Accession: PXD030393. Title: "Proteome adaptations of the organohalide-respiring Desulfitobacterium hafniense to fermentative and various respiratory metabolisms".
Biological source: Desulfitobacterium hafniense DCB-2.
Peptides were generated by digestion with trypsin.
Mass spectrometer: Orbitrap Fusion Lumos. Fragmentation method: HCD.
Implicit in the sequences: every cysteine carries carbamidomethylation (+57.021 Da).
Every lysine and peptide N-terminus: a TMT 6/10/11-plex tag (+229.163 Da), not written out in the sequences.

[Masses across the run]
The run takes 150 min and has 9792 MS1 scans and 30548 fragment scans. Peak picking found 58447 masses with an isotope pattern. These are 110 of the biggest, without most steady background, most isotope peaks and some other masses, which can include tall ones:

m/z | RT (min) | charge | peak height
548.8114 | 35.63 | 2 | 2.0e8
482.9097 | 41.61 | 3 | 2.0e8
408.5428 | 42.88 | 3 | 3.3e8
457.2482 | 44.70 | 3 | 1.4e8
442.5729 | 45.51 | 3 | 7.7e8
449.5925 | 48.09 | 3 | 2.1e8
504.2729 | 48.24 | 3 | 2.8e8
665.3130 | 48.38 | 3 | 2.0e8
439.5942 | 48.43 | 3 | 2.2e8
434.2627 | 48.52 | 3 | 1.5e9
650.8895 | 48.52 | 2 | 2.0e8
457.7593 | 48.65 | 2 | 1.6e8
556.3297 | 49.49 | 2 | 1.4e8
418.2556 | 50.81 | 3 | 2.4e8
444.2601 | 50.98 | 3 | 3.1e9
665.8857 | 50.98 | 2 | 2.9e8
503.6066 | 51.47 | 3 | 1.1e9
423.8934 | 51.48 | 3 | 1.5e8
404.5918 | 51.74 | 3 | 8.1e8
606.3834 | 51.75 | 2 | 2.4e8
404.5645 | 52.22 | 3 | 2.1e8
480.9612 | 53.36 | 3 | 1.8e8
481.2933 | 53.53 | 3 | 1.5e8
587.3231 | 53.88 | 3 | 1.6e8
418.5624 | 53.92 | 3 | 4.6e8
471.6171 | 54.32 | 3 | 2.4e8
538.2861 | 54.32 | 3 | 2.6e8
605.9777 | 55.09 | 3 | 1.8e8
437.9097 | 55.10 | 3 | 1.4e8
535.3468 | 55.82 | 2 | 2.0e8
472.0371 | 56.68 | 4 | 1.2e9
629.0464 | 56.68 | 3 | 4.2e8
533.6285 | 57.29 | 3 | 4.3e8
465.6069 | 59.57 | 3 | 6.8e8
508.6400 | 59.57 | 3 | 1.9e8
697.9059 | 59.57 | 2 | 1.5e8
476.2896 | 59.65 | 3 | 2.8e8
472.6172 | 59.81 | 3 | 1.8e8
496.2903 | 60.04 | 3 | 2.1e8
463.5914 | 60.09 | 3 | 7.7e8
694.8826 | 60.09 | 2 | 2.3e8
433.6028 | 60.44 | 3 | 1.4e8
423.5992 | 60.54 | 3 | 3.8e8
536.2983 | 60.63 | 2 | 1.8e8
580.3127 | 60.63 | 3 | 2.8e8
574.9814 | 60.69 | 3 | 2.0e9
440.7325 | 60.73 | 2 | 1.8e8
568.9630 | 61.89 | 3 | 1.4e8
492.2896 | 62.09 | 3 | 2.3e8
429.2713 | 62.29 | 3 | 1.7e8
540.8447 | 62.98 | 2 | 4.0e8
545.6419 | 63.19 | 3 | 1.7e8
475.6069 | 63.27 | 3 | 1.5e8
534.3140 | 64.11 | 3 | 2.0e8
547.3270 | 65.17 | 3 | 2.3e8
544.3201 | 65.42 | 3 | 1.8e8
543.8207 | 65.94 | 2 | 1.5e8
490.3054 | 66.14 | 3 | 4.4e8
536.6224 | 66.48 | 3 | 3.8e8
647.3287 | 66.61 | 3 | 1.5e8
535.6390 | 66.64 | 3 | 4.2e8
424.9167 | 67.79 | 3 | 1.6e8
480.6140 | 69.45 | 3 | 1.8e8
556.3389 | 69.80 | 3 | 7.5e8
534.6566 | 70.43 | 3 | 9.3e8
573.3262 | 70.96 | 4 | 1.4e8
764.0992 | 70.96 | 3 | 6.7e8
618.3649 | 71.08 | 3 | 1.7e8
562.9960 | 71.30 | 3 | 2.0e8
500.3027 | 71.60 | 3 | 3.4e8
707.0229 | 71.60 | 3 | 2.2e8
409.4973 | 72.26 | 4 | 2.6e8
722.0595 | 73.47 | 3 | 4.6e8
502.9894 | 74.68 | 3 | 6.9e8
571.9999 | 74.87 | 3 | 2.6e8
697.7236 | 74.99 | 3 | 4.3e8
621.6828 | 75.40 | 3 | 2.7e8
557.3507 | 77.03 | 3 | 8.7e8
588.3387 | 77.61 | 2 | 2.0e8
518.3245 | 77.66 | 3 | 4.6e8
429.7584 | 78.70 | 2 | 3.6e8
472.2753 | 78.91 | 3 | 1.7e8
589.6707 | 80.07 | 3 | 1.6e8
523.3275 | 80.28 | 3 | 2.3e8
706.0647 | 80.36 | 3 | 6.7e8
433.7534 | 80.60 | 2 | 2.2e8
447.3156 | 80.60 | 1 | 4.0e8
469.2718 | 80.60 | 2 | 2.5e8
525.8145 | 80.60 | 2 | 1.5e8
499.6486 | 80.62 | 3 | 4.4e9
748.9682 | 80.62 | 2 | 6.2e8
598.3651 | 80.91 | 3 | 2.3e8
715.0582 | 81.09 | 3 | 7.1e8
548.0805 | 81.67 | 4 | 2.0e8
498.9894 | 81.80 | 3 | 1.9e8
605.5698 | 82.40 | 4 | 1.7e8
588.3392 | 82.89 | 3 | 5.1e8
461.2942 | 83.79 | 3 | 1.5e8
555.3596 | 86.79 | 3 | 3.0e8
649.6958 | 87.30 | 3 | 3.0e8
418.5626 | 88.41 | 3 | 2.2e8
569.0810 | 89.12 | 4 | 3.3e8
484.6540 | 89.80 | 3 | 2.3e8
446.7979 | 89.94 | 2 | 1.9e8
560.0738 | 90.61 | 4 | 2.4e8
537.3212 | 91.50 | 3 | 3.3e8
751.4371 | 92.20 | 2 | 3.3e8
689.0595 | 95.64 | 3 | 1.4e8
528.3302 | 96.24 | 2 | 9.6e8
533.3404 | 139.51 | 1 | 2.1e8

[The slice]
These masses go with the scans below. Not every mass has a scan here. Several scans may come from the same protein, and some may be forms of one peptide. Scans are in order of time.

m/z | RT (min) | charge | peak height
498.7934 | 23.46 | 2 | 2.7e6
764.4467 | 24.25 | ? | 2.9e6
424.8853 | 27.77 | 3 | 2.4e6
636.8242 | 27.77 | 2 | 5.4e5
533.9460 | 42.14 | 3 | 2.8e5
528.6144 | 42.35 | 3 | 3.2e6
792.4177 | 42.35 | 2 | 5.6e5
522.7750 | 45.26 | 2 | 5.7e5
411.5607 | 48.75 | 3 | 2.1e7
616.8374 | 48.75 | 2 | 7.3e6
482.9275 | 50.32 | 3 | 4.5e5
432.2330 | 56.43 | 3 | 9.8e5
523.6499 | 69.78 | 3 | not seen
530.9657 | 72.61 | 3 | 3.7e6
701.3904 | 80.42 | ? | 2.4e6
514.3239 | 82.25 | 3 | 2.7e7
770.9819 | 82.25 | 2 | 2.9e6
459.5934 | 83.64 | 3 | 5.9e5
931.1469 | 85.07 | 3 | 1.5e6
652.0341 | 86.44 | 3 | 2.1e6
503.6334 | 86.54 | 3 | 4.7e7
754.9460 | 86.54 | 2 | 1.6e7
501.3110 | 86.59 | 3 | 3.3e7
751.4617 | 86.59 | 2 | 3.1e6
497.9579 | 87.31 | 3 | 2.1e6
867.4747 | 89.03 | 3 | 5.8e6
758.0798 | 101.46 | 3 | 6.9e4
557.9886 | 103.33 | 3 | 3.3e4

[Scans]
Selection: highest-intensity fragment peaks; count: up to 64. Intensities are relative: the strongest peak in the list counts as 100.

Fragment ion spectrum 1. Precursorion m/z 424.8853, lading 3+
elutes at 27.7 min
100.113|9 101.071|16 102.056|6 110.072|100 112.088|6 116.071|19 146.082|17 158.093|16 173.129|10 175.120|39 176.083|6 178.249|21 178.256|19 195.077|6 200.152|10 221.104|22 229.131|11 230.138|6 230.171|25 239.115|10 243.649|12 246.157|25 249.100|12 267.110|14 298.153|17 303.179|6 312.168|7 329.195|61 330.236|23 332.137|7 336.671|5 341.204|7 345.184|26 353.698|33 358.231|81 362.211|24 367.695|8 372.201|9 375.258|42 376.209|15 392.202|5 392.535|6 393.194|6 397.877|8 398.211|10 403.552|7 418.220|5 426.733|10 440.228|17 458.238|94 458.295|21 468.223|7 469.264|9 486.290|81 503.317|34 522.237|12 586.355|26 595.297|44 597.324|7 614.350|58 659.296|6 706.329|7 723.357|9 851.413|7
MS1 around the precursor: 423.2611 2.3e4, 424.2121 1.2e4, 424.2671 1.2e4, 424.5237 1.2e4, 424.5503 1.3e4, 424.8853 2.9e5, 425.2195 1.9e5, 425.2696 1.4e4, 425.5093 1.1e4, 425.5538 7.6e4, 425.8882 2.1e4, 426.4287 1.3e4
Possible sequences:
#1 QQQHEM(ox)AR (99%)
Source protein: histidine kinase (Dhaf_0916, B8FY92)
Identified fragments: 110.07 [H immonium]; 458.24 [y4-64]; 358.23 [b1]; 486.29 [b2]; 329.20 [y3-64]; 614.35 [b3]; 595.30 [y5-64]; 175.12 [y1]; 586.36 [a3]; 230.17 [whole tag]; 246.16 [y2]; 330.24 [a1]; 458.30 [a2]; 158.09 [y1-17]; 101.07 [Q immonium]; 376.21 [b4^2]; 267.11 [internal HE]; 249.10 [internal HE-18]; 522.24 [y4]; 229.13 [y2-17]; 239.12 [internal HE-28]; 469.26 [b2-17]; 723.36 [y6-64]; 367.70 [b4-17^2]; 403.55 [parent-64^3]; 597.32 [b3-17]; 851.41 [y7-64]; 112.09 [R-17 immonium]; 102.06 [E immonium]; 393.19 [y3]; 659.30 [y5]

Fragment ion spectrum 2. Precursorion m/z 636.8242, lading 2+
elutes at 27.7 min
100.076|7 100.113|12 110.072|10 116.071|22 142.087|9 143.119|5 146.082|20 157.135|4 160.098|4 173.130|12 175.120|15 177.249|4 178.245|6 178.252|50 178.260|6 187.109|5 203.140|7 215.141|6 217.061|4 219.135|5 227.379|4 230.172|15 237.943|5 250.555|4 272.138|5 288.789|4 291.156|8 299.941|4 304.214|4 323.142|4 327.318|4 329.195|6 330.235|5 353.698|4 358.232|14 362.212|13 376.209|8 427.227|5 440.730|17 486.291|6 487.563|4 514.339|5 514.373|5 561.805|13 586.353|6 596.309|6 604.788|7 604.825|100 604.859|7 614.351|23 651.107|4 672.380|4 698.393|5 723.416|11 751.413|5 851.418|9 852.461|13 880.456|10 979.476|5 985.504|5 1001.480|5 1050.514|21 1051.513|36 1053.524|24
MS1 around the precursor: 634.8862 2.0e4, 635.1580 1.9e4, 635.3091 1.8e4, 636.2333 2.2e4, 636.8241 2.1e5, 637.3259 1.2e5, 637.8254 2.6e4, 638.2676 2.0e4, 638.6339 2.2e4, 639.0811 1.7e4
Same neutral mass as scan 1, at another charge and at about the same time. Shared peaks include scan 1's b1, b2, b3, b4^2 and y1.
Possible sequences:
#1 QQQHEM(ox)AR (99%)
Source protein: histidine kinase (Dhaf_0916, B8FY92)
Identified fragments: 604.83 [parent-64^2]; 614.35 [b3]; 440.73 [b5^2]; 175.12 [y1]; 230.17 [whole tag]; 358.23 [b1]; 852.46 [a5]; 723.42 [a4]; 880.46 [b5]; 110.07 [H immonium]; 851.42 [y7-64]; 376.21 [b4^2]; 586.35 [a3]; 329.20 [y3-64]; 486.29 [b2]; 751.41 [b4]; 330.24 [a1]

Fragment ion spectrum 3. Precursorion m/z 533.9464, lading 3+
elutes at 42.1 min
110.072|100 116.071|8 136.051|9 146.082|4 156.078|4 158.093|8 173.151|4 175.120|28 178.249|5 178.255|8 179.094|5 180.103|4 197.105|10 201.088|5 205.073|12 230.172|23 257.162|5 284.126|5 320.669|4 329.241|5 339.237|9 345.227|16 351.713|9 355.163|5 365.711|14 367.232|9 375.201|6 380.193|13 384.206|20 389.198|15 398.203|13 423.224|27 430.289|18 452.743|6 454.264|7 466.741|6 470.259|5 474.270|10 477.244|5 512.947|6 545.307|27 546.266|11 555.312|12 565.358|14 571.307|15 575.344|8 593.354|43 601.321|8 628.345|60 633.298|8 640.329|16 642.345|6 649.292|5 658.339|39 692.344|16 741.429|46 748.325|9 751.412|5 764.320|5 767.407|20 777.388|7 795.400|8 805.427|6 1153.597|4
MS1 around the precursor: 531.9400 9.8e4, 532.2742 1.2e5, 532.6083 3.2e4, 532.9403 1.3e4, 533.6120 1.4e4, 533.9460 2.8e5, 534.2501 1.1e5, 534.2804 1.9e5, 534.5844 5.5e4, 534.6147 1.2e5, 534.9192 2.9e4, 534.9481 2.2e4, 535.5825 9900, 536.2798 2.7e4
Possible sequences:
#1 H(ox)STSHLM(ox)AEAVR (25%)
#2 HSTSH(ox)LM(ox)AEAVR (10%)
Source protein: Threonine--tRNA ligase (thrS, B8FZH0), if the peptide is right
Identified fragments (best match): 110.07 [H immonium]; 628.35 [y6-64]; 741.43 [y7-64]; 658.34 [b4]; 175.12 [y1]; 545.31 [y5]; 230.17 [whole tag]; 767.41 [a5]; 640.33 [b4-18]; 692.34 [y6]; 345.23 [y3]; 571.31 [b3]; 389.20 [b5-18^2]; 398.20 [b5^2]; 474.27 [y4]; 795.40 [b5]; 158.09 [y1-17]; 777.39 [b5-18]; 805.43 [y7]; 470.26 [b2]; 257.16 [y2-17]; 320.67 [b4-18^2]; 1153.60 [y11-64]

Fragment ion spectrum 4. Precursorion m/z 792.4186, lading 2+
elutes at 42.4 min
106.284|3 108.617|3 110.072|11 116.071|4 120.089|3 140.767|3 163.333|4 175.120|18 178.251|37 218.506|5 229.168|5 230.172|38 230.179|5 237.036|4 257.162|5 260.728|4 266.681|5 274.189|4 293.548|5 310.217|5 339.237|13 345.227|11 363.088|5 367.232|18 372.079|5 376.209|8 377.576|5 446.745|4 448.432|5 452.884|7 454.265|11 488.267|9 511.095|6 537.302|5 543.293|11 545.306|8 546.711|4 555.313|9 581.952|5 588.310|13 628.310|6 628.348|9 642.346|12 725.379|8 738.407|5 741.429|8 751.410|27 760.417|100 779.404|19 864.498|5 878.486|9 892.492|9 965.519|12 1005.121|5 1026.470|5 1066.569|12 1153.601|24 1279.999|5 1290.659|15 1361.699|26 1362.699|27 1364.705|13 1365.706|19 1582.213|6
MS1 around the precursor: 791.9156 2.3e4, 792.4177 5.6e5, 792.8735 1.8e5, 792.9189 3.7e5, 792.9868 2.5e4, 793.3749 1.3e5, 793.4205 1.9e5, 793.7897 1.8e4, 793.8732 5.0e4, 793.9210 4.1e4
Possible sequences:
#1 HSTSHLM(ox)AEAVR (99%)
Source protein: Threonine--tRNA ligase (thrS, B8FZH0)
Identified fragments: 760.42 [parent-64^2]; 230.17 [whole tag]; 751.41 [a5]; 1153.60 [y11-64]; 779.40 [b5]; 175.12 [y1]; 367.23 [b1]; 339.24 [a1]; 1066.57 [y10-64]; 642.35 [b4]; 965.52 [y9-64]; 345.23 [y3]; 454.27 [b2]; 110.07 [H immonium]; 892.49 [b6]; 628.35 [y6-64]; 878.49 [y8-64]; 555.31 [b3]; 741.43 [y7-64]; 545.31 [y5]; 257.16 [y2-17]; 864.50 [a6]; 537.30 [b3-18]; 446.75 [b6^2]; 274.19 [y2]

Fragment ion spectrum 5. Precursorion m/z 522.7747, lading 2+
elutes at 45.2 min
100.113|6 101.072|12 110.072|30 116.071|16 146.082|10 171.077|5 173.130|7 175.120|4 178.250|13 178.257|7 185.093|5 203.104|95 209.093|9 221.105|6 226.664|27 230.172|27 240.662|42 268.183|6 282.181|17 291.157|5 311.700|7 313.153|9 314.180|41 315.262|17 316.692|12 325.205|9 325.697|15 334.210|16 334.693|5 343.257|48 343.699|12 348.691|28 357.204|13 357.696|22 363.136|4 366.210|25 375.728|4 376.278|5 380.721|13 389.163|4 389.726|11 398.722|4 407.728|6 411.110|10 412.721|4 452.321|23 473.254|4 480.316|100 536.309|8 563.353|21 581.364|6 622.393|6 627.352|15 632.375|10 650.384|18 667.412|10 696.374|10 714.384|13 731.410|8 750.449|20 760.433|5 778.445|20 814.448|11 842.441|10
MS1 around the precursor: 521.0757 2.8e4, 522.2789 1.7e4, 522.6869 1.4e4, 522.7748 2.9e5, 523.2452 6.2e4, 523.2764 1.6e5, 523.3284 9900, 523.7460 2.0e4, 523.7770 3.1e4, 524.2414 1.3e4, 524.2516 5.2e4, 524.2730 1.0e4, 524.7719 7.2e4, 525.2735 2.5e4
Possible sequences:
#1 LHM(ox)SQPS (95%)
Source protein: Transcriptional regulator, LysR family (Dhaf_0263, B8G0R2)
Identified fragments: 480.32 [b2]; 203.10 [y2]; 343.26 [b1]; 110.07 [H immonium]; 348.69 [b4-18^2]; 230.17 [whole tag]; 452.32 [a2]; 357.70 [b4^2]; 563.35 [b3-64]; 778.45 [b5-64]; 650.38 [b4-64]; 315.26 [a1]; 627.35 [b3]; 714.38 [b4]; 101.07 [Q immonium]; 814.45 [a5]; 842.44 [b5]; 696.37 [b4-18]; 313.15 [y3-18]; 185.09 [y2-18]; 412.72 [b5-18^2]; 363.14 [internal M(ox)SQ]

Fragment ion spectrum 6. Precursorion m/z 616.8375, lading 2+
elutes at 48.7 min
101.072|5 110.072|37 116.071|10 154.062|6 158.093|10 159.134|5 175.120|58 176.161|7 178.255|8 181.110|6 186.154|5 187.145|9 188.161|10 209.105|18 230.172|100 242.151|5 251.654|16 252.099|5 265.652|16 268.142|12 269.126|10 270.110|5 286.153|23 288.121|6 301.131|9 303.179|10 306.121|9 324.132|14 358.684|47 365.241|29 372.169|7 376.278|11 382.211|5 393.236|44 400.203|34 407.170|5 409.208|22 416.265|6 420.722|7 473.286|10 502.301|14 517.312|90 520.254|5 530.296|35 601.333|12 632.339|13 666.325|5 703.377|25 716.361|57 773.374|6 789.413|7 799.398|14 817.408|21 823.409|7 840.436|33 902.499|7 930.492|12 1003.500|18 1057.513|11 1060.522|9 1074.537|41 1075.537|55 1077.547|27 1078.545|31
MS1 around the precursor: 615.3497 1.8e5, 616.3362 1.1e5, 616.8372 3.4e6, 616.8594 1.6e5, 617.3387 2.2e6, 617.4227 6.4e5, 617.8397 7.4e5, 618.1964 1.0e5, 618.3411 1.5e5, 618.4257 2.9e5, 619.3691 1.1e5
Possible sequences:
#1 YHADTLQR (99%)
Source protein: Ribonuclease 3 (rnc, B8FRR9)
Identified fragments: 230.17 [whole tag]; 517.31 [y4]; 175.12 [y1]; 716.36 [b4]; 358.68 [b4^2]; 393.24 [b1]; 110.07 [H immonium]; 530.30 [b2]; 400.20 [b5-18^2]; 840.44 [y7]; 365.24 [a1]; 703.38 [y6]; 286.15 [y2-17]; 409.21 [b5^2]; 817.41 [b5]; 209.11 [internal HA]; 502.30 [a2]; 799.40 [b5-18]; 324.13 [internal HAD]; 632.34 [y5]; 601.33 [b3]; 930.49 [b6]; 158.09 [y1-17]; 303.18 [y2]; 902.50 [a6]; 823.41 [y7-17]; 420.72 [y7^2]; 789.41 [a5]; 181.11 [internal HA-28]; 416.27 [y3]; 288.12 [internal ADT]; 242.15 [internal LQ]; 270.11 [internal ADT-18]; 101.07 [Q immonium]

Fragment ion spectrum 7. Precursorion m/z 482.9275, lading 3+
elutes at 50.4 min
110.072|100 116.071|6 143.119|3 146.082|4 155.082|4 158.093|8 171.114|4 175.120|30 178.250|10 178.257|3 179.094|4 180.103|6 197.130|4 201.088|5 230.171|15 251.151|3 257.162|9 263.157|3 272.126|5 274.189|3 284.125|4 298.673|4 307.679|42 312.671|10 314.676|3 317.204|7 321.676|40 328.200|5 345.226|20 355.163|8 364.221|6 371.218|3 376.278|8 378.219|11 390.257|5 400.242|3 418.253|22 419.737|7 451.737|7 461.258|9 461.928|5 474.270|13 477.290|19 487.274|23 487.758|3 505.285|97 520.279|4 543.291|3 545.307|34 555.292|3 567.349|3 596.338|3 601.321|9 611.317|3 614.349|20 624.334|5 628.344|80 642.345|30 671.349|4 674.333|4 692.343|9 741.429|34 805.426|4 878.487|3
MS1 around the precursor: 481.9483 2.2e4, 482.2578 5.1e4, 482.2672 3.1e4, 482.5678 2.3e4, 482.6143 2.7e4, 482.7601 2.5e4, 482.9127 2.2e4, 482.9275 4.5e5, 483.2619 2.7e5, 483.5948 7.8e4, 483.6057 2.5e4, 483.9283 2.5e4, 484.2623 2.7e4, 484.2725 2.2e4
Relative to scan 4, this peptide measures about 137.06 Da lighter. The peaks in common include that scan's y1, y2, y3 and y5. Moved by the same mass, divided by the ion's charge: scan 4's b2 to 317.20 (b1 here), b3 to 418.25 (b2 here), b4 to 505.29 (b3 here), b5 to 642.35 (b4 here), b6^2 to 378.22 (b5^2 here).
Possible sequences:
#1 STSHLM(ox)AEAVR (99%)
Source protein: Threonine--tRNA ligase (thrS, B8FZH0)
Identified fragments: 110.07 [H immonium]; 505.29 [b3]; 628.34 [y6-64]; 321.68 [b4^2]; 545.31 [y5]; 741.43 [y7-64]; 175.12 [y1]; 642.35 [b4]; 487.27 [b3-18]; 418.25 [b2]; 345.23 [y3]; 614.35 [a4]; 477.29 [a3]; 230.17 [whole tag]; 474.27 [y4]; 378.22 [b5^2]; 312.67 [b4-18^2]; 257.16 [y2-17]; 692.34 [y6]; 158.09 [y1-17]; 317.20 [b1]; 451.74 [b6^2]; 390.26 [a2]; 272.13 [internal AEA]; 201.09 [internal AE]; 328.20 [y3-17]; 624.33 [b4-18]; 674.33 [y6-18]; 805.43 [y7]; 171.11 [internal AV]; 143.12 [internal AV-28]; 400.24 [b2-18]; 251.15 [internal HL]; 878.49 [y8-64]; 274.19 [y2]

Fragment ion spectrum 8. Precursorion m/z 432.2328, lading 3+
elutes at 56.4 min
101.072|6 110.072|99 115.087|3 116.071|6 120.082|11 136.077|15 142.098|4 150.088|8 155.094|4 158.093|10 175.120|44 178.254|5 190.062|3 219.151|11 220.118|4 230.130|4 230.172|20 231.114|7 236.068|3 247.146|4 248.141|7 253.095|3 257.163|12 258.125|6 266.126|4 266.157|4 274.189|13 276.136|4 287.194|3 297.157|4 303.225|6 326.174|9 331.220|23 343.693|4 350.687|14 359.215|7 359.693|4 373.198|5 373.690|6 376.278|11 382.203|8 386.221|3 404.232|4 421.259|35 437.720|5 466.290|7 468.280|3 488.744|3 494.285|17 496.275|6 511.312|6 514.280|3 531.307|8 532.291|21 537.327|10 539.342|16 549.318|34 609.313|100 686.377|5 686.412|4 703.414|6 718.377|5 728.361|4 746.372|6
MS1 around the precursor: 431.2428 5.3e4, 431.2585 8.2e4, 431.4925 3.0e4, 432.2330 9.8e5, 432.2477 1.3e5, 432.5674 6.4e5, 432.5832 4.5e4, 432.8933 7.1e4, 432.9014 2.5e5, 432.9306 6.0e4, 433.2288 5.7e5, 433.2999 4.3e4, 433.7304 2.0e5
Possible sequences:
#1 TYDHQFVR (99%)
Source protein: Major facilitator superfamily MFS_1 (Dhaf_3169, B8G1D9)
Identified fragments: 609.31 [b3]; 110.07 [H immonium]; 175.12 [y1]; 421.26 [y3]; 549.32 [y4]; 331.22 [b1]; 532.29 [y4-17]; 230.17 [whole tag]; 494.29 [b2]; 136.08 [Y immonium]; 274.19 [y2]; 257.16 [y2-17]; 120.08 [F immonium]; 219.15 [internal FV-28]; 158.09 [y1-17]; 531.31 [y4-18]; 466.29 [a2]; 248.14 [internal QF-28]; 303.23 [a1]; 373.69 [b4^2]; 101.07 [Q immonium]; 746.37 [b4]; 686.38 [y5]; 437.72 [b5^2]; 718.38 [a4]; 276.14 [internal QF]; 343.69 [y5^2]; 247.15 [internal FV]; 266.13 [internal HQ]; 404.23 [y3-17]; 728.36 [b4-18]; 253.10 [internal DH]

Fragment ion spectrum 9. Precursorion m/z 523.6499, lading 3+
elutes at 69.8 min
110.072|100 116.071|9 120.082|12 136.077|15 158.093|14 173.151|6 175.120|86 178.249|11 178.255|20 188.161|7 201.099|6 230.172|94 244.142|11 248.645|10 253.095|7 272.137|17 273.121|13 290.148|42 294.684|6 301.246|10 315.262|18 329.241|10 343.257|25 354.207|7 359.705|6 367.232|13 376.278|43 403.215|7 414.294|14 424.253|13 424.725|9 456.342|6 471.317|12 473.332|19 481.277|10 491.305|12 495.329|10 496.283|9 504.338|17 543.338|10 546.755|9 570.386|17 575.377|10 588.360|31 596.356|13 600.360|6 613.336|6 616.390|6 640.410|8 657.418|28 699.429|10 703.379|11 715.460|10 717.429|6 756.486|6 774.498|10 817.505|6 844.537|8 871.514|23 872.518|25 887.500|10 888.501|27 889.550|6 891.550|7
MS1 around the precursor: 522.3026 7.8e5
Possible sequences:
#1 EGAIVLM(ox)HPK (60%)
Source protein: Polysaccharide deacetylase (Dhaf_3669, B8FQZ9), if the peptide is right
Identified fragments: 110.07 [H immonium]; 230.17 [whole tag]; 376.28 [y1]; 473.33 [y2]; 699.43 [b5]; 600.36 [b4]

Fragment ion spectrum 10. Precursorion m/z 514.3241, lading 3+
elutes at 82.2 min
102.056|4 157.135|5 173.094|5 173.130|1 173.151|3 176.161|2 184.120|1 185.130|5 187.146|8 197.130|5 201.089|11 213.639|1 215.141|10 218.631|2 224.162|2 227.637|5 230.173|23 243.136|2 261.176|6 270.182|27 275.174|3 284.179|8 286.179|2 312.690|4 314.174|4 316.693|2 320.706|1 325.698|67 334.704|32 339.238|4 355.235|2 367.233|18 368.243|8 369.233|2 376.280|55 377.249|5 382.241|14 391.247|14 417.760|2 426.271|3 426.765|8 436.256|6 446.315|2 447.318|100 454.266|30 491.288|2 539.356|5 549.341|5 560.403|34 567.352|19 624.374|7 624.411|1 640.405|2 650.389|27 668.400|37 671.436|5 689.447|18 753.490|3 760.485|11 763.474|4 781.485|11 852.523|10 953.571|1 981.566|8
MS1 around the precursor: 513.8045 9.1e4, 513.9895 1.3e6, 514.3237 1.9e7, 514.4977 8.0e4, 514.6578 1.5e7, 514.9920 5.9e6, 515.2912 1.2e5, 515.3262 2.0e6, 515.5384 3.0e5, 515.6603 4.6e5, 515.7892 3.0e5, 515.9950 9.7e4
Possible sequences:
#1 HSITLAELAK (99%)
Source protein: Transcriptional regulator, LysR family (Dhaf_0263, B8G0R2)
Identified fragments: 447.32 [y2]; 325.70 [b4-18^2]; 376.28 [y1]; 668.40 [b4]; 560.40 [y3]; 334.70 [b4^2]; 454.27 [b2]; 650.39 [b4-18]; 230.17 [whole tag]; 567.35 [b3]; 689.45 [y4]; 367.23 [b1]; 382.24 [b5-18^2]; 391.25 [b5^2]; 781.49 [b5]; 201.09 [internal AE]; 760.49 [y5]; 852.52 [b6]; 215.14 [internal IT]; 981.57 [b7]; 426.77 [b6^2]; 187.15 [internal IT-28]; 284.18 [b3^2]; 436.26 [b2-18]; 197.13 [internal IT-18]; 671.44 [y4-18]; 185.13 [internal LA]; 549.34 [b3-18]; 227.64 [b2^2]; 157.14 [internal LA-28]; 539.36 [a3]; 173.09 [internal AE-28]; 763.47 [b5-18]; 102.06 [E immonium]; 339.24 [a1]; 314.17 [internal LAE]; 275.17 [b3-18^2]; 426.27 [a2]; 753.49 [a5]; 640.41 [a4]; 286.18 [internal TLA]; 417.76 [b6-18^2]; 491.29 [b7^2]; 218.63 [b2-18^2]; 243.14 [internal EL]; 224.16 [y2^2]; 953.57 [a7]; 184.12 [b1^2]

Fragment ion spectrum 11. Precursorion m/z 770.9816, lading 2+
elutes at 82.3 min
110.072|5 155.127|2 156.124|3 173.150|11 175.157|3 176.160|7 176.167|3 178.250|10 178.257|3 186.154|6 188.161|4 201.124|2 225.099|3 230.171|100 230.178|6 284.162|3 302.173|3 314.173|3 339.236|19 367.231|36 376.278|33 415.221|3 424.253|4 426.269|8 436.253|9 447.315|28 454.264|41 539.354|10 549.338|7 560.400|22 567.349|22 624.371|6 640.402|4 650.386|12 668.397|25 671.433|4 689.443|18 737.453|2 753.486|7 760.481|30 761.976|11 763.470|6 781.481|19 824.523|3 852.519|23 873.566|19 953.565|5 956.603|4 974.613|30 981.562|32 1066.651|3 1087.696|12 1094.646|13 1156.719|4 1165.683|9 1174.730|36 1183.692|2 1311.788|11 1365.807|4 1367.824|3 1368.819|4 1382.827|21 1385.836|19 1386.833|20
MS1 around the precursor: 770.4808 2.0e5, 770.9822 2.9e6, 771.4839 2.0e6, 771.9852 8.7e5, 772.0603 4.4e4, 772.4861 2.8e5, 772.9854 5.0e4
The same neutral mass as scan 10, in a different charge state and at about the same time. The peaks in common include that scan's b5, b6, b7, y1, y2, y3, y4 and y5.
Possible sequences:
#1 HSITLAELAK (99%)
Source protein: Transcriptional regulator, LysR family (Dhaf_0263, B8G0R2)
Identified fragments: 230.17 [whole tag]; 454.26 [b2]; 367.23 [b1]; 1174.73 [y9]; 376.28 [y1]; 981.56 [b7]; 760.48 [y5]; 974.61 [y7]; 447.32 [y2]; 668.40 [b4]; 852.52 [b6]; 560.40 [y3]; 567.35 [b3]; 873.57 [y6]; 339.24 [a1]; 781.48 [b5]; 689.44 [y4]; 1094.65 [b8]; 1087.70 [y8]; 650.39 [b4-18]; 761.98 [parent-18^2]; 539.35 [a3]; 1165.68 [b9]; 436.25 [b2-18]; 426.27 [a2]; 549.34 [b3-18]; 753.49 [a5]; 763.47 [b5-18]; 110.07 [H immonium]; 953.57 [a7]; 640.40 [a4]; 1156.72 [y9-18]; 671.43 [y4-18]; 956.60 [y7-18]; 1066.65 [a8]; 302.17 [internal SIT]; 415.22 [internal TLAE]; 314.17 [internal LAE]; 824.52 [a6]; 284.16 [internal SIT-18]; 201.12 [internal SI]

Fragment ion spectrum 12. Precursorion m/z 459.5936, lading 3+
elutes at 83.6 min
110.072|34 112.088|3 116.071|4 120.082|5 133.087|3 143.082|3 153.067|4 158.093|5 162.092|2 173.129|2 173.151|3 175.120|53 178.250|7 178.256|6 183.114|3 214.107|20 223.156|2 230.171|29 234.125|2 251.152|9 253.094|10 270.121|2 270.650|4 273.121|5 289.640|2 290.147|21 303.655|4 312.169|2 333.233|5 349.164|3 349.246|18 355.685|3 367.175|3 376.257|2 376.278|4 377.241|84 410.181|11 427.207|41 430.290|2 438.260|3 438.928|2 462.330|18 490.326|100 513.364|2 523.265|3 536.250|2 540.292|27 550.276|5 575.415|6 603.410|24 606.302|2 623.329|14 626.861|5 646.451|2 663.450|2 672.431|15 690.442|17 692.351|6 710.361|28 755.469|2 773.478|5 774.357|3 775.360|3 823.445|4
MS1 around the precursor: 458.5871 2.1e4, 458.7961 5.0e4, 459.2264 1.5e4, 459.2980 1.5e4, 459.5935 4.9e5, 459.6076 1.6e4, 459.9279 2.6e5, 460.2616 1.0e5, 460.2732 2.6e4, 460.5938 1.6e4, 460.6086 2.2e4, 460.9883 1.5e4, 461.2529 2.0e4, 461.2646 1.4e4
Possible sequences:
#1 FLISM(ox)LHDR (99%)
Source protein: Transcriptional regulator, LysR family (Dhaf_0263, B8G0R2)
Identified fragments: 490.33 [b2]; 377.24 [b1]; 175.12 [y1]; 427.21 [y3]; 110.07 [H immonium]; 230.17 [whole tag]; 710.36 [y6-64]; 540.29 [y4]; 603.41 [b3]; 290.15 [y2]; 214.11 [y3^2]; 462.33 [a2]; 349.25 [a1]; 690.44 [b4]; 672.43 [b4-18]; 623.33 [y5-64]; 410.18 [y3-17]; 253.09 [internal HD]; 251.15 [internal LH]; 575.42 [a3]; 120.08 [F immonium]; 273.12 [y2-17]; 158.09 [y1-17]; 773.48 [b5-64]; 823.45 [y7-64]; 270.65 [y4^2]; 438.26 [parent-64^3]; 112.09 [R-17 immonium]; 523.27 [y4-17]; 774.36 [y6]; 223.16 [internal LH-28]

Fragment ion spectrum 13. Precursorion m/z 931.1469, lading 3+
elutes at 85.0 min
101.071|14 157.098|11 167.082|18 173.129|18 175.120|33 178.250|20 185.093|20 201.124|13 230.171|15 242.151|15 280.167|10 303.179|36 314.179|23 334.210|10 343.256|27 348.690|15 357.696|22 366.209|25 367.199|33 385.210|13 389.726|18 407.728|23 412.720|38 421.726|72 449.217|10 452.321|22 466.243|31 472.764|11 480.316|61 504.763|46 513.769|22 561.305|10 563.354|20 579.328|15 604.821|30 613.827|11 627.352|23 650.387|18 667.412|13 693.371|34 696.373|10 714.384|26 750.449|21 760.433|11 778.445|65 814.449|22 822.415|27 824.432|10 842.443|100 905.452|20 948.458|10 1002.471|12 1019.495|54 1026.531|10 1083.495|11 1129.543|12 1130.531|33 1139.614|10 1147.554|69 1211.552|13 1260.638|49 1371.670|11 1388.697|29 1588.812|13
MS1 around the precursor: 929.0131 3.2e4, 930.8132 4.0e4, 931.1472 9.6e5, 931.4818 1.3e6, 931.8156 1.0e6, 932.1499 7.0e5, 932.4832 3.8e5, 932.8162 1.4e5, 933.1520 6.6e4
Against scan 5, the neutral mass is about 1746.88 Da heavier. Shared peaks include that scan's b1, b2, b3, b4, b4^2 and b5.
Possible sequences:
#1 LHM(ox)SQPSISLQIQNM(ox)ENLYGAR (99%)
Source protein: Transcriptional regulator, LysR family (Dhaf_0263, B8G0R2)
Identified fragments: 842.44 [b5]; 421.73 [b5^2]; 1147.55 [y20-18^2]; 778.45 [b5-64]; 480.32 [b2]; 1019.50 [y9-64]; 1260.64 [y11-64]; 504.76 [b7-18^2]; 412.72 [b5-18^2]; 303.18 [y3]; 693.37 [y6]; 175.12 [y1]; 466.24 [y4]; 604.82 [b9-18^2]; 1388.70 [y12-64]; 343.26 [b1]; 822.42 [y7]; 714.38 [b4]; 627.35 [b3]; 314.18 [b3^2]; 814.45 [a5]; 513.77 [b7^2]; 357.70 [b4^2]; 452.32 [a2]; 185.09 [internal PS]; 905.45 [y8-64]; 563.35 [b3-64]; 173.13 [internal SI-28]; 167.08 [internal PS-18]; 650.39 [b4-64]; 230.17 [whole tag]; 242.15 [internal LQ]; 348.69 [b4-18^2]; 579.33 [y5]; 101.07 [Q immonium]; 1588.81 [y14-64]; 1211.55 [y10]; 201.12 [internal SI]; 385.21 [internal PSIS]; 157.10 [internal PS-28]; 1083.50 [y9]; 613.83 [b9^2]; 449.22 [y4-17]; 1026.53 [b7]; 824.43 [b5-18]; 561.31 [b8-18^2]; 696.37 [b4-18]; 1139.61 [b8]

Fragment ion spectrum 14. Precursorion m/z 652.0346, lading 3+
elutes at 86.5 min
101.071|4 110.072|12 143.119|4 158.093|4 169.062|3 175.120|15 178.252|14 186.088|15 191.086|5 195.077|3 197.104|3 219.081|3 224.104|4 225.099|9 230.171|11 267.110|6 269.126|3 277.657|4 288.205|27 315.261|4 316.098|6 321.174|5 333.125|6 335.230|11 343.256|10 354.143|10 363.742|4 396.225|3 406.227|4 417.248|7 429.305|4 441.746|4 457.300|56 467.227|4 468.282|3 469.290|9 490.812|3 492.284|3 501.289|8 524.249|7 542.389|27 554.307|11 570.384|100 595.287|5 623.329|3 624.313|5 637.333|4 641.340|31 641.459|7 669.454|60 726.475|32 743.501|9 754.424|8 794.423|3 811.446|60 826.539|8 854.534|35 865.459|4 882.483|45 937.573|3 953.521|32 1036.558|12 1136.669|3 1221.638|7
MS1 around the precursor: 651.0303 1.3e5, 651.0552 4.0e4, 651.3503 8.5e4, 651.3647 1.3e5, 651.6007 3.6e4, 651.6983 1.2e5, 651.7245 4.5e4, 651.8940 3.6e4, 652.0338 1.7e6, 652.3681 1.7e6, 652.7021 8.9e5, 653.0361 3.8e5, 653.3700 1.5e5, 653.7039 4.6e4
Possible sequences:
#1 LNLVGQM(ox)AAGISHEIR (99%)
Source protein: histidine kinase (Dhaf_0916, B8FY92)
Identified fragments: 570.38 [b3]; 669.45 [b4]; 811.45 [y7]; 457.30 [b2]; 882.48 [y8]; 854.53 [b6]; 953.52 [y9]; 726.48 [b5]; 641.34 [y5]; 542.39 [a3]; 288.21 [y2]; 175.12 [y1]; 186.09 [internal GQ]; 1036.56 [y10-64]; 110.07 [H immonium]; 554.31 [y4]; 230.17 [whole tag]; 343.26 [b1]; 354.14 [internal SHE]; 225.10 [internal SH]; 826.54 [a6]; 754.42 [y6]; 1221.64 [y12-64]; 417.25 [y3]; 641.46 [a4]; 267.11 [internal HE]; 333.13 [internal GQM(ox)]; 321.17 [y5^2]; 191.09 [internal M(ox)A-28]; 624.31 [y5-17]; 277.66 [y4^2]; 467.23 [internal ISHE]; 315.26 [a1]; 101.07 [Q immonium]; 441.75 [y8^2]; 865.46 [y8-17]; 406.23 [y7^2]; 158.09 [y1-17]; 429.31 [a2]; 219.08 [internal M(ox)A]; 197.10 [internal SH-28]; 1136.67 [b10-64]; 937.57 [b7-64]; 623.33 [y5-18]; 794.42 [y7-17]

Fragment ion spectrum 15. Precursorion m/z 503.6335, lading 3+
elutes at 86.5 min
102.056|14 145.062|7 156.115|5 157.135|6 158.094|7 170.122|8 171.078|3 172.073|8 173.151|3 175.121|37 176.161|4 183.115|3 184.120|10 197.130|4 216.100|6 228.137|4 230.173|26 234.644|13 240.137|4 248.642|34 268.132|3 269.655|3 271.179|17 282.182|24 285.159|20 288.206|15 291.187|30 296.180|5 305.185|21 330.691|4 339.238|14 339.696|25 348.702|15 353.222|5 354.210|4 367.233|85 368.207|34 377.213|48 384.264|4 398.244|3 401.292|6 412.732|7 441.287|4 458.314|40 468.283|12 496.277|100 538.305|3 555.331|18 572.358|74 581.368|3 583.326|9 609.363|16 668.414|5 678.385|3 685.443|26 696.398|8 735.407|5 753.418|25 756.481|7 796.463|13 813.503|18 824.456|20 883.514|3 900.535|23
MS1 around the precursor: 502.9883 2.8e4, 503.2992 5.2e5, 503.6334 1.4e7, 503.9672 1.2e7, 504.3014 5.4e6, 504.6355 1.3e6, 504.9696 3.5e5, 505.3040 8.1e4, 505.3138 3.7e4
Possible sequences:
#1 HELSGALNGLLR (99%)
Source protein: Threonine--tRNA ligase (thrS, B8FZH0)
Identified fragments: 496.28 [b2]; 367.23 [b1]; 572.36 [y5]; 377.21 [b5^2]; 458.31 [y4]; 175.12 [y1]; 368.21 [b5-18^2]; 248.64 [b2^2]; 230.17 [whole tag]; 685.44 [y6]; 339.70 [b4-18^2]; 753.42 [b5]; 900.54 [y9]; 305.19 [b3^2]; 824.46 [b6]; 285.16 [internal LNG]; 555.33 [y5-17]; 813.50 [y8]; 271.18 [y2-17]; 609.36 [b3]; 348.70 [b4^2]; 288.21 [y2]; 339.24 [a1]; 102.06 [E immonium]; 796.46 [a6]; 468.28 [a2]; 184.12 [b1^2]; 172.07 [internal NG]; 696.40 [b4]; 412.73 [b6^2]; 756.48 [y7]; 158.09 [y1-17]; 145.06 [internal SG]; 216.10 [internal SGA]; 401.29 [y3]; 735.41 [b5-18]; 668.41 [y6-17]; 296.18 [b3-18^2]; 228.14 [internal LN]; 441.29 [y4-17]; 384.26 [y3-17]; 883.51 [y9-17]; 581.37 [a3]; 398.24 [internal LNGL]; 678.39 [b4-18]

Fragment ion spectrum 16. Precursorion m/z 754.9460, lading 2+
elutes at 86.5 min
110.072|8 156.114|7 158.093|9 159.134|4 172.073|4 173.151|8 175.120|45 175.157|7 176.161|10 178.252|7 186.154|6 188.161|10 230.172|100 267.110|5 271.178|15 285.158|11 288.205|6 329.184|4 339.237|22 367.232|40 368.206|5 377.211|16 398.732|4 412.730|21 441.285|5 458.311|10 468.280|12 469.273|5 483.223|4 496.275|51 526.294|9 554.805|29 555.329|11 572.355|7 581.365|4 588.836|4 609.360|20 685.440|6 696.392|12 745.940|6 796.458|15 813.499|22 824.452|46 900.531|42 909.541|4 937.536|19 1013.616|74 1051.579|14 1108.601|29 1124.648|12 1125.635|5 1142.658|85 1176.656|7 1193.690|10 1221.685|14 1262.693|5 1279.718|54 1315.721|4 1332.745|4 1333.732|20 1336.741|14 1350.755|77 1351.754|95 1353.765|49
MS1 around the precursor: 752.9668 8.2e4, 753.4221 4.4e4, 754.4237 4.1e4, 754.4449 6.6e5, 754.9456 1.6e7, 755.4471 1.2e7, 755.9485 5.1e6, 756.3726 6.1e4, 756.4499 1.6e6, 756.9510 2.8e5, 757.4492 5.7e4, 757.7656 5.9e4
The same neutral mass as scan 15, at another charge and at about the same time. Shared peaks include that scan's b6^2, y1, y2, y4, y5, y6, y8 and y9.
Possible sequences:
#1 HELSGALNGLLR (99%)
Source protein: Threonine--tRNA ligase (thrS, B8FZH0)
Identified fragments: 230.17 [whole tag]; 1142.66 [y11]; 1013.62 [y10]; 496.28 [b2]; 824.45 [b6]; 175.12 [y1]; 900.53 [y9]; 367.23 [b1]; 554.81 [b9^2]; 1108.60 [b9]; 339.24 [a1]; 813.50 [y8]; 412.73 [b6^2]; 609.36 [b3]; 937.54 [b7]; 271.18 [y2-17]; 796.46 [a6]; 1221.69 [b10]; 1051.58 [b8]; 468.28 [a2]; 696.39 [b4]; 1124.65 [y11-18]; 285.16 [internal LNG]; 555.33 [y5-17]; 1193.69 [a10]; 458.31 [y4]; 526.29 [b8^2]; 158.09 [y1-17]; 110.07 [H immonium]; 572.36 [y5]; 745.94 [parent-18^2]; 685.44 [y6]; 288.21 [y2]; 469.27 [b7^2]; 441.29 [y4-17]; 1125.64 [y11-17]; 172.07 [internal NG]; 581.37 [a3]; 909.54 [a7]; 329.18 [internal LSGA]

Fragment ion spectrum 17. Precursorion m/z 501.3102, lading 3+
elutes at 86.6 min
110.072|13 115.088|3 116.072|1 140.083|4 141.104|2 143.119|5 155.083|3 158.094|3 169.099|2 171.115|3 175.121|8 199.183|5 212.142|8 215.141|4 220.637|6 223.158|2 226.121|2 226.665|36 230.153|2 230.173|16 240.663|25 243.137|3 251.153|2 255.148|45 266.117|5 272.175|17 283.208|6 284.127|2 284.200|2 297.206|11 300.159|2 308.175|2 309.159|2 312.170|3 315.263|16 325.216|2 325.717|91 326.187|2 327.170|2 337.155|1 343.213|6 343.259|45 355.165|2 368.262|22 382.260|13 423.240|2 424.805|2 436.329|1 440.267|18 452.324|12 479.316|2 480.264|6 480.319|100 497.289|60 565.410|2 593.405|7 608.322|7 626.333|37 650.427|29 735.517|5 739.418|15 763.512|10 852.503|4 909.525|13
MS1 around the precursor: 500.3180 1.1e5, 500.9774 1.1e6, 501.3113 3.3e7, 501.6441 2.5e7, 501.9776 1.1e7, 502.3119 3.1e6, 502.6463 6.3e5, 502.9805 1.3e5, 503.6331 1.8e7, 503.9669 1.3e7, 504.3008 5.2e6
Possible sequences:
#1 IHIGLIEGPAPR (99%)
Source protein: Transcriptional regulator, LysR family (Dhaf_0263, B8G0R2)
Identified fragments: 480.32 [b2]; 325.72 [b4^2]; 497.29 [y5]; 343.26 [b1]; 255.15 [y2-17]; 626.33 [y6]; 650.43 [b4]; 240.66 [b2^2]; 440.27 [y4]; 272.18 [y2]; 230.17 [whole tag]; 315.26 [a1]; 739.42 [y7]; 382.26 [b5^2]; 909.53 [y9]; 110.07 [H immonium]; 452.32 [a2]; 297.21 [b3^2]; 763.51 [b5]; 175.12 [y1]; 608.32 [y6-18]; 593.41 [b3]; 480.26 [y5-17]; 343.21 [y3]; 220.64 [y4^2]; 266.12 [internal EGP-18]; 735.52 [a5]; 143.12 [internal IG-28]; 852.50 [y8]; 215.14 [internal IE-28]; 158.09 [y1-17]; 243.14 [internal IE]; 171.12 [internal IG]; 155.08 [internal GP]; 284.13 [internal EGP]; 326.19 [y3-17]; 284.20 [internal IGL]; 423.24 [y4-17]; 226.12 [internal GPA]; 565.41 [a3]; 169.10 [internal PA]; 300.16 [internal IEG]; 141.10 [internal PA-28]; 355.17 [internal EGPA]; 308.18 [internal HIG]; 251.15 [internal HI]; 223.16 [internal HI-28]

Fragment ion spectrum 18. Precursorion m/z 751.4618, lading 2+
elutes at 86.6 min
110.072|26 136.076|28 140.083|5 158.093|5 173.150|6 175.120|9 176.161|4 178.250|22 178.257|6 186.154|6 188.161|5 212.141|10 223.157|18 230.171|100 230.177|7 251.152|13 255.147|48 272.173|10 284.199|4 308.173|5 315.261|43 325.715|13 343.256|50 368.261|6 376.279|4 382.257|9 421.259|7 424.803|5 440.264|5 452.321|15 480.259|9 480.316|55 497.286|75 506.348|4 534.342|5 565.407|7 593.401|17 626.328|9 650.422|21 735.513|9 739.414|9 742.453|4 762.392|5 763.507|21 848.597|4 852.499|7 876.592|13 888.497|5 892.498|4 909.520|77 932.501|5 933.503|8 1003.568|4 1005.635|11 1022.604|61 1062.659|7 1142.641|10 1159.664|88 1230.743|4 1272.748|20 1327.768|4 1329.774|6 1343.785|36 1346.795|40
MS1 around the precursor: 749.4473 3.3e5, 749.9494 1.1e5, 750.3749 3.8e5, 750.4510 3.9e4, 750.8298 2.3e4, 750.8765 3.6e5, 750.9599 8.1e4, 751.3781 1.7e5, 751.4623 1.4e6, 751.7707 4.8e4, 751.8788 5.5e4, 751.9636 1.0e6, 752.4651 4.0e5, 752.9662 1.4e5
Same neutral mass as scan 17, at another charge and at about the same time. The peaks in common include scan 17's y1, y2, y4, y5, y6, y7, y8 and y9.
Possible sequences:
#1 IHIGLIEGPAPR (99%)
Source protein: Transcriptional regulator, LysR family (Dhaf_0263, B8G0R2)
Identified fragments: 230.17 [whole tag]; 1159.66 [y11]; 909.52 [y9]; 497.29 [y5]; 1022.60 [y10]; 480.32 [b2]; 343.26 [b1]; 255.15 [y2-17]; 315.26 [a1]; 110.07 [H immonium]; 763.51 [b5]; 650.42 [b4]; 223.16 [internal HI-28]; 593.40 [b3]; 452.32 [a2]; 251.15 [internal HI]; 876.59 [b6]; 1005.64 [b7]; 1142.64 [y11-17]; 272.17 [y2]; 739.41 [y7]; 175.12 [y1]; 480.26 [y5-17]; 735.51 [a5]; 626.33 [y6]; 421.26 [internal HIGL]; 1062.66 [b8]; 852.50 [y8]; 565.41 [a3]; 308.17 [internal HIG]; 158.09 [y1-17]; 440.26 [y4]; 742.45 [parent-18^2]; 1230.74 [b10]; 892.50 [y9-17]; 848.60 [a6]; 284.20 [internal IGL]

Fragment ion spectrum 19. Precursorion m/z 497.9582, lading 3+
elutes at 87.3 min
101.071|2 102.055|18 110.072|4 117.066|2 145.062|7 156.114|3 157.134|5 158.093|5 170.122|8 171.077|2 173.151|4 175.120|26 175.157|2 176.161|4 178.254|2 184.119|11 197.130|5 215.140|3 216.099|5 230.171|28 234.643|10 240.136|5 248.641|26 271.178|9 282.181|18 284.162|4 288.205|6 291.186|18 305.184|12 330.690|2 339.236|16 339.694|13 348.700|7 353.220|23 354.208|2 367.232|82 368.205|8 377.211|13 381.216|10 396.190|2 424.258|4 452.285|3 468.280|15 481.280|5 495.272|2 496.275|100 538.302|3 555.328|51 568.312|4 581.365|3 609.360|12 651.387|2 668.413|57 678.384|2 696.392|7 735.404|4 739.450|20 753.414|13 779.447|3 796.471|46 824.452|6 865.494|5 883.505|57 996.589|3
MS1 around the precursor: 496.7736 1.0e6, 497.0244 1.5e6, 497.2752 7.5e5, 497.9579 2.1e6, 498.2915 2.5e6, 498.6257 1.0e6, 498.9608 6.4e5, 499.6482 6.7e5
Possible sequences:
#1 HELSGALN(-nh3)GLLR (50%)
Source protein: Threonine--tRNA ligase (thrS, B8FZH0), if the peptide is right
Identified fragments: 496.28 [b2]; 367.23 [b1]; 668.41 [y6]; 883.51 [y9]; 555.33 [y5]; 796.47 [y8]; 230.17 [whole tag]; 175.12 [y1]; 248.64 [b2^2]; 739.45 [y7]; 102.06 [E immonium]; 339.24 [a1]; 468.28 [a2]; 377.21 [b5^2]; 753.41 [b5]; 339.69 [b4-18^2]; 609.36 [b3]; 305.18 [b3^2]; 184.12 [b1^2]; 381.22 [internal LN(-nh3)GL]; 271.18 [y2-17]; 368.21 [b5-18^2]; 145.06 [internal SG]; 348.70 [b4^2]; 696.39 [b4]; 288.21 [y2]; 824.45 [b6]; 865.49 [y9-18]; 158.09 [y1-17]; 216.10 [internal SGA]; 110.07 [H immonium]; 735.40 [b5-18]; 581.37 [a3]; 996.59 [y10]; 538.30 [y5-17]; 779.45 [y8-17]; 651.39 [y6-17]; 678.38 [b4-18]; 117.07 [internal SG-28]

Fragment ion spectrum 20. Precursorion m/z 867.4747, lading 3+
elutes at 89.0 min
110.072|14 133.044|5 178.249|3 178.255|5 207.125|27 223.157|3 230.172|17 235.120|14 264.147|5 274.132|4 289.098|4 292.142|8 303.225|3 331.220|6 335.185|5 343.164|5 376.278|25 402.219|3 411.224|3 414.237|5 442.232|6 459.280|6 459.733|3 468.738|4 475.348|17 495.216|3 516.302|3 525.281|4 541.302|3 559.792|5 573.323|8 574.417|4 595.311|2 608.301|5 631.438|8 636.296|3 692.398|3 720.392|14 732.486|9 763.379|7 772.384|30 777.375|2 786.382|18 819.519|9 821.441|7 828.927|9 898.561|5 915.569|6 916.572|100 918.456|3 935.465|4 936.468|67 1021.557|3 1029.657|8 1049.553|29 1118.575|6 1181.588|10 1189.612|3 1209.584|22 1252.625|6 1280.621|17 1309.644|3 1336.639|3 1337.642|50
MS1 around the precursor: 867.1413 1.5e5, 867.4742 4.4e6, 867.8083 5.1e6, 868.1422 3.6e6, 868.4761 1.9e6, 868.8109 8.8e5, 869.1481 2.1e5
Possible sequences:
#1 TQGGFTDLCAGPHIPSTGVVK (99%)
Source protein: Threonine--tRNA ligase (thrS, B8FZH0)
Identified fragments: 916.57 [y7]; 936.47 [b7]; 1337.64 [b11]; 1049.55 [b8]; 207.13 [internal PH-28]; 376.28 [y1]; 1209.58 [b9]; 786.38 [b13^2]; 1280.62 [b10]; 475.35 [y2]; 230.17 [whole tag]; 110.07 [H immonium]; 235.12 [internal PH]; 720.39 [b5]; 1181.59 [a9]; 819.52 [y6]; 732.49 [y5]; 631.44 [y4]; 292.14 [internal GPH]; 573.32 [b4]; 1029.66 [y8]; 821.44 [b6]; 331.22 [b1]; 442.23 [internal PSTGV]; 459.28 [b2]; 1252.63 [a10]; 133.04 [C(cam) immonium]; 898.56 [y7-18]; 343.16 [internal PSTG]; 289.10 [internal CAG]; 574.42 [y3]; 692.40 [a5]; 1021.56 [a8]; 516.30 [b3]; 303.23 [a1]; 918.46 [b7-18]; 1309.64 [a11]; 541.30 [internal PSTGVV]; 777.38 [b13-18^2]

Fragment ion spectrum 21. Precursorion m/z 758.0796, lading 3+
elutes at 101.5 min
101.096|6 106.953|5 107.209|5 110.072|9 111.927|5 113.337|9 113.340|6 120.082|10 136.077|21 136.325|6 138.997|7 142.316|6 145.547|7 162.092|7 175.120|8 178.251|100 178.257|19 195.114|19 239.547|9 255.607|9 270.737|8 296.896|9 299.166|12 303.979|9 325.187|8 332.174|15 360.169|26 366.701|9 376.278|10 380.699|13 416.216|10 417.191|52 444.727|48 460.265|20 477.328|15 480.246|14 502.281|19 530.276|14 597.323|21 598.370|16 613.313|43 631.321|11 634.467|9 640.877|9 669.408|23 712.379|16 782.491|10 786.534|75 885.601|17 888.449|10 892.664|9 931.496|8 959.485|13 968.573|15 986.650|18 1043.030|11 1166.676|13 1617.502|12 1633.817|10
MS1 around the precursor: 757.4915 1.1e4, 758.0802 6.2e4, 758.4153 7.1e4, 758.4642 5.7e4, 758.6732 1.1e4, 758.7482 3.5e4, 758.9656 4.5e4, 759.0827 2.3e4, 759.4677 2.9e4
Possible sequences:
#1 TEHYAGAFPTWLAPVQVR (99%)
Source protein: Threonine--tRNA ligase (thrS, B8FZH0)
Identified fragments: 444.73 [b6^2]; 669.41 [y6]; 597.32 [b3]; 136.08 [Y immonium]; 460.27 [b2]; 598.37 [y5]; 968.57 [y8]; 480.25 [b7^2]; 959.49 [b7]; 380.70 [b4^2]; 1166.68 [y10]; 299.17 [b3^2]; 416.22 [b5^2]; 888.45 [b6]; 782.49 [y7]; 120.08 [F immonium]; 110.07 [H immonium]; 175.12 [y1]; 931.50 [a7]; 325.19 [internal PVQ]

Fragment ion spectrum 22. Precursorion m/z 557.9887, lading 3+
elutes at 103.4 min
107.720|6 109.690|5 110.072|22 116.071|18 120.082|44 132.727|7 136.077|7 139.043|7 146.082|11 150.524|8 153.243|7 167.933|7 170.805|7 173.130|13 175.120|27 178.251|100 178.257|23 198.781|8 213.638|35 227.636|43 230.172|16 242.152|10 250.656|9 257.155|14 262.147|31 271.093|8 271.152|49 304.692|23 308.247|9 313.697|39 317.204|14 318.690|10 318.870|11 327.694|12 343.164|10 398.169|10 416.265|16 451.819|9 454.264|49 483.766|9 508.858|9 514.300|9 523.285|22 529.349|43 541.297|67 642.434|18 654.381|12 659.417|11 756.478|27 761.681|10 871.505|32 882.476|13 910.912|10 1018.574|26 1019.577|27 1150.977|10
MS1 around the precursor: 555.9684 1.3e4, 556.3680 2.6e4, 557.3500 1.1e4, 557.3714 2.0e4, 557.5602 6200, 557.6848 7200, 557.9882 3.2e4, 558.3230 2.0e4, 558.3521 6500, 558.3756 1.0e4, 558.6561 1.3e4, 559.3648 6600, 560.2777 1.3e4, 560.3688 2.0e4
Possible sequences:
#1 SHSIFDNILQLR (99%)
Source protein: Molybdopterin oxidoreductase (Dhaf_2338, B8FTD5)
Identified fragments: 541.30 [b3]; 454.26 [b2]; 271.15 [b3^2]; 120.08 [F immonium]; 529.35 [y4]; 227.64 [b2^2]; 871.51 [y7]; 262.15 [b3-18^2]; 756.48 [y6]; 1019.58 [y8 iso1]; 175.12 [y1]; 1018.57 [y8]; 523.29 [b3-18]; 110.07 [H immonium]; 642.43 [y5]; 230.17 [whole tag]; 416.27 [y3]; 317.20 [b1]; 654.38 [b4]; 327.69 [b4^2]; 318.69 [b4-18^2]; 343.16 [internal DNI]; 242.15 [internal LQ]

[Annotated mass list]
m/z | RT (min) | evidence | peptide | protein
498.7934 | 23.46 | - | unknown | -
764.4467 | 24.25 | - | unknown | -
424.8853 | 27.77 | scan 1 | QQQHEM(ox)AR | histidine kinase (B8FY92)
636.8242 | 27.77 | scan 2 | QQQHEM(ox)AR | histidine kinase (B8FY92)
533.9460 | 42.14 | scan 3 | H(ox)STSHLM(ox)AEAVR (only a guess) | thrS, if the peptide is right
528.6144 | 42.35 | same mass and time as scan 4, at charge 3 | HSTSHLM(ox)AEAVR | thrS
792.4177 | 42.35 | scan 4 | HSTSHLM(ox)AEAVR | thrS
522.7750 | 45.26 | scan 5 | LHM(ox)SQPS | Transcriptional regulator, LysR family (B8G0R2)
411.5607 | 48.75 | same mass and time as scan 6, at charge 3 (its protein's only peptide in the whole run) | YHADTLQR | rnc (rests on one peptide)
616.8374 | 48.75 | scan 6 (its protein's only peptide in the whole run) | YHADTLQR | rnc (rests on one peptide)
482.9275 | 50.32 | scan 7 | STSHLM(ox)AEAVR | thrS
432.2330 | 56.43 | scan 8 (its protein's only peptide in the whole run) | TYDHQFVR | Major facilitator superfamily MFS_1 (B8G1D9) (rests on one peptide)
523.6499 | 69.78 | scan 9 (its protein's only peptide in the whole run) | EGAIVLM(ox)HPK (uncertain) | Polysaccharide deacetylase (B8FQZ9), if the peptide is right (rests on one peptide)
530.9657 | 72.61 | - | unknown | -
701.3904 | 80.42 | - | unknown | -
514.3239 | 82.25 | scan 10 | HSITLAELAK | Transcriptional regulator, LysR family (B8G0R2)
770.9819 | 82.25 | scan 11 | HSITLAELAK | Transcriptional regulator, LysR family (B8G0R2)
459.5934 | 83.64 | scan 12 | FLISM(ox)LHDR | Transcriptional regulator, LysR family (B8G0R2)
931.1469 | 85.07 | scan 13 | LHM(ox)SQPSISLQIQNM(ox)ENLYGAR | Transcriptional regulator, LysR family (B8G0R2)
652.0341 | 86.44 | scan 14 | LNLVGQM(ox)AAGISHEIR | histidine kinase (B8FY92)
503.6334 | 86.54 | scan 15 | HELSGALNGLLR | thrS
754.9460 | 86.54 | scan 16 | HELSGALNGLLR | thrS
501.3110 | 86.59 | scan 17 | IHIGLIEGPAPR | Transcriptional regulator, LysR family (B8G0R2)
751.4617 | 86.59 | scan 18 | IHIGLIEGPAPR | Transcriptional regulator, LysR family (B8G0R2)
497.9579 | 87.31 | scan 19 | HELSGALN(-nh3)GLLR (only a guess) | thrS, if the peptide is right
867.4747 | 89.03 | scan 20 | TQGGFTDLCAGPHIPSTGVVK | thrS
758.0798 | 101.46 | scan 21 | TEHYAGAFPTWLAPVQVR | thrS
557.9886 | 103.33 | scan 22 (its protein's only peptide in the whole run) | SHSIFDNILQLR | Molybdopterin oxidoreductase (B8FTD5) (rests on one peptide)

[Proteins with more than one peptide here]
- Scans 1, 2 and 14: 2 peptides of histidine kinase (Dhaf_0916, B8FY92). These scans cover residues 364-371 and 375-390 of its 599 residues.
- Scans 4, 7, 15, 16, 20 and 21: 5 peptides of Threonine--tRNA ligase (thrS, B8FZH0). These scans cover residues 74-85, 174-194, 364-375 and 525-542 of its 639 residues. Scans 3 and 19 may belong here too.
- Scans 5, 10, 11, 12, 13, 17 and 18: 5 peptides of Transcriptional regulator, LysR family (Dhaf_0263, B8G0R2). These scans cover residues 25-46, 141-152, 180-189 and 288-296 of its 322 residues.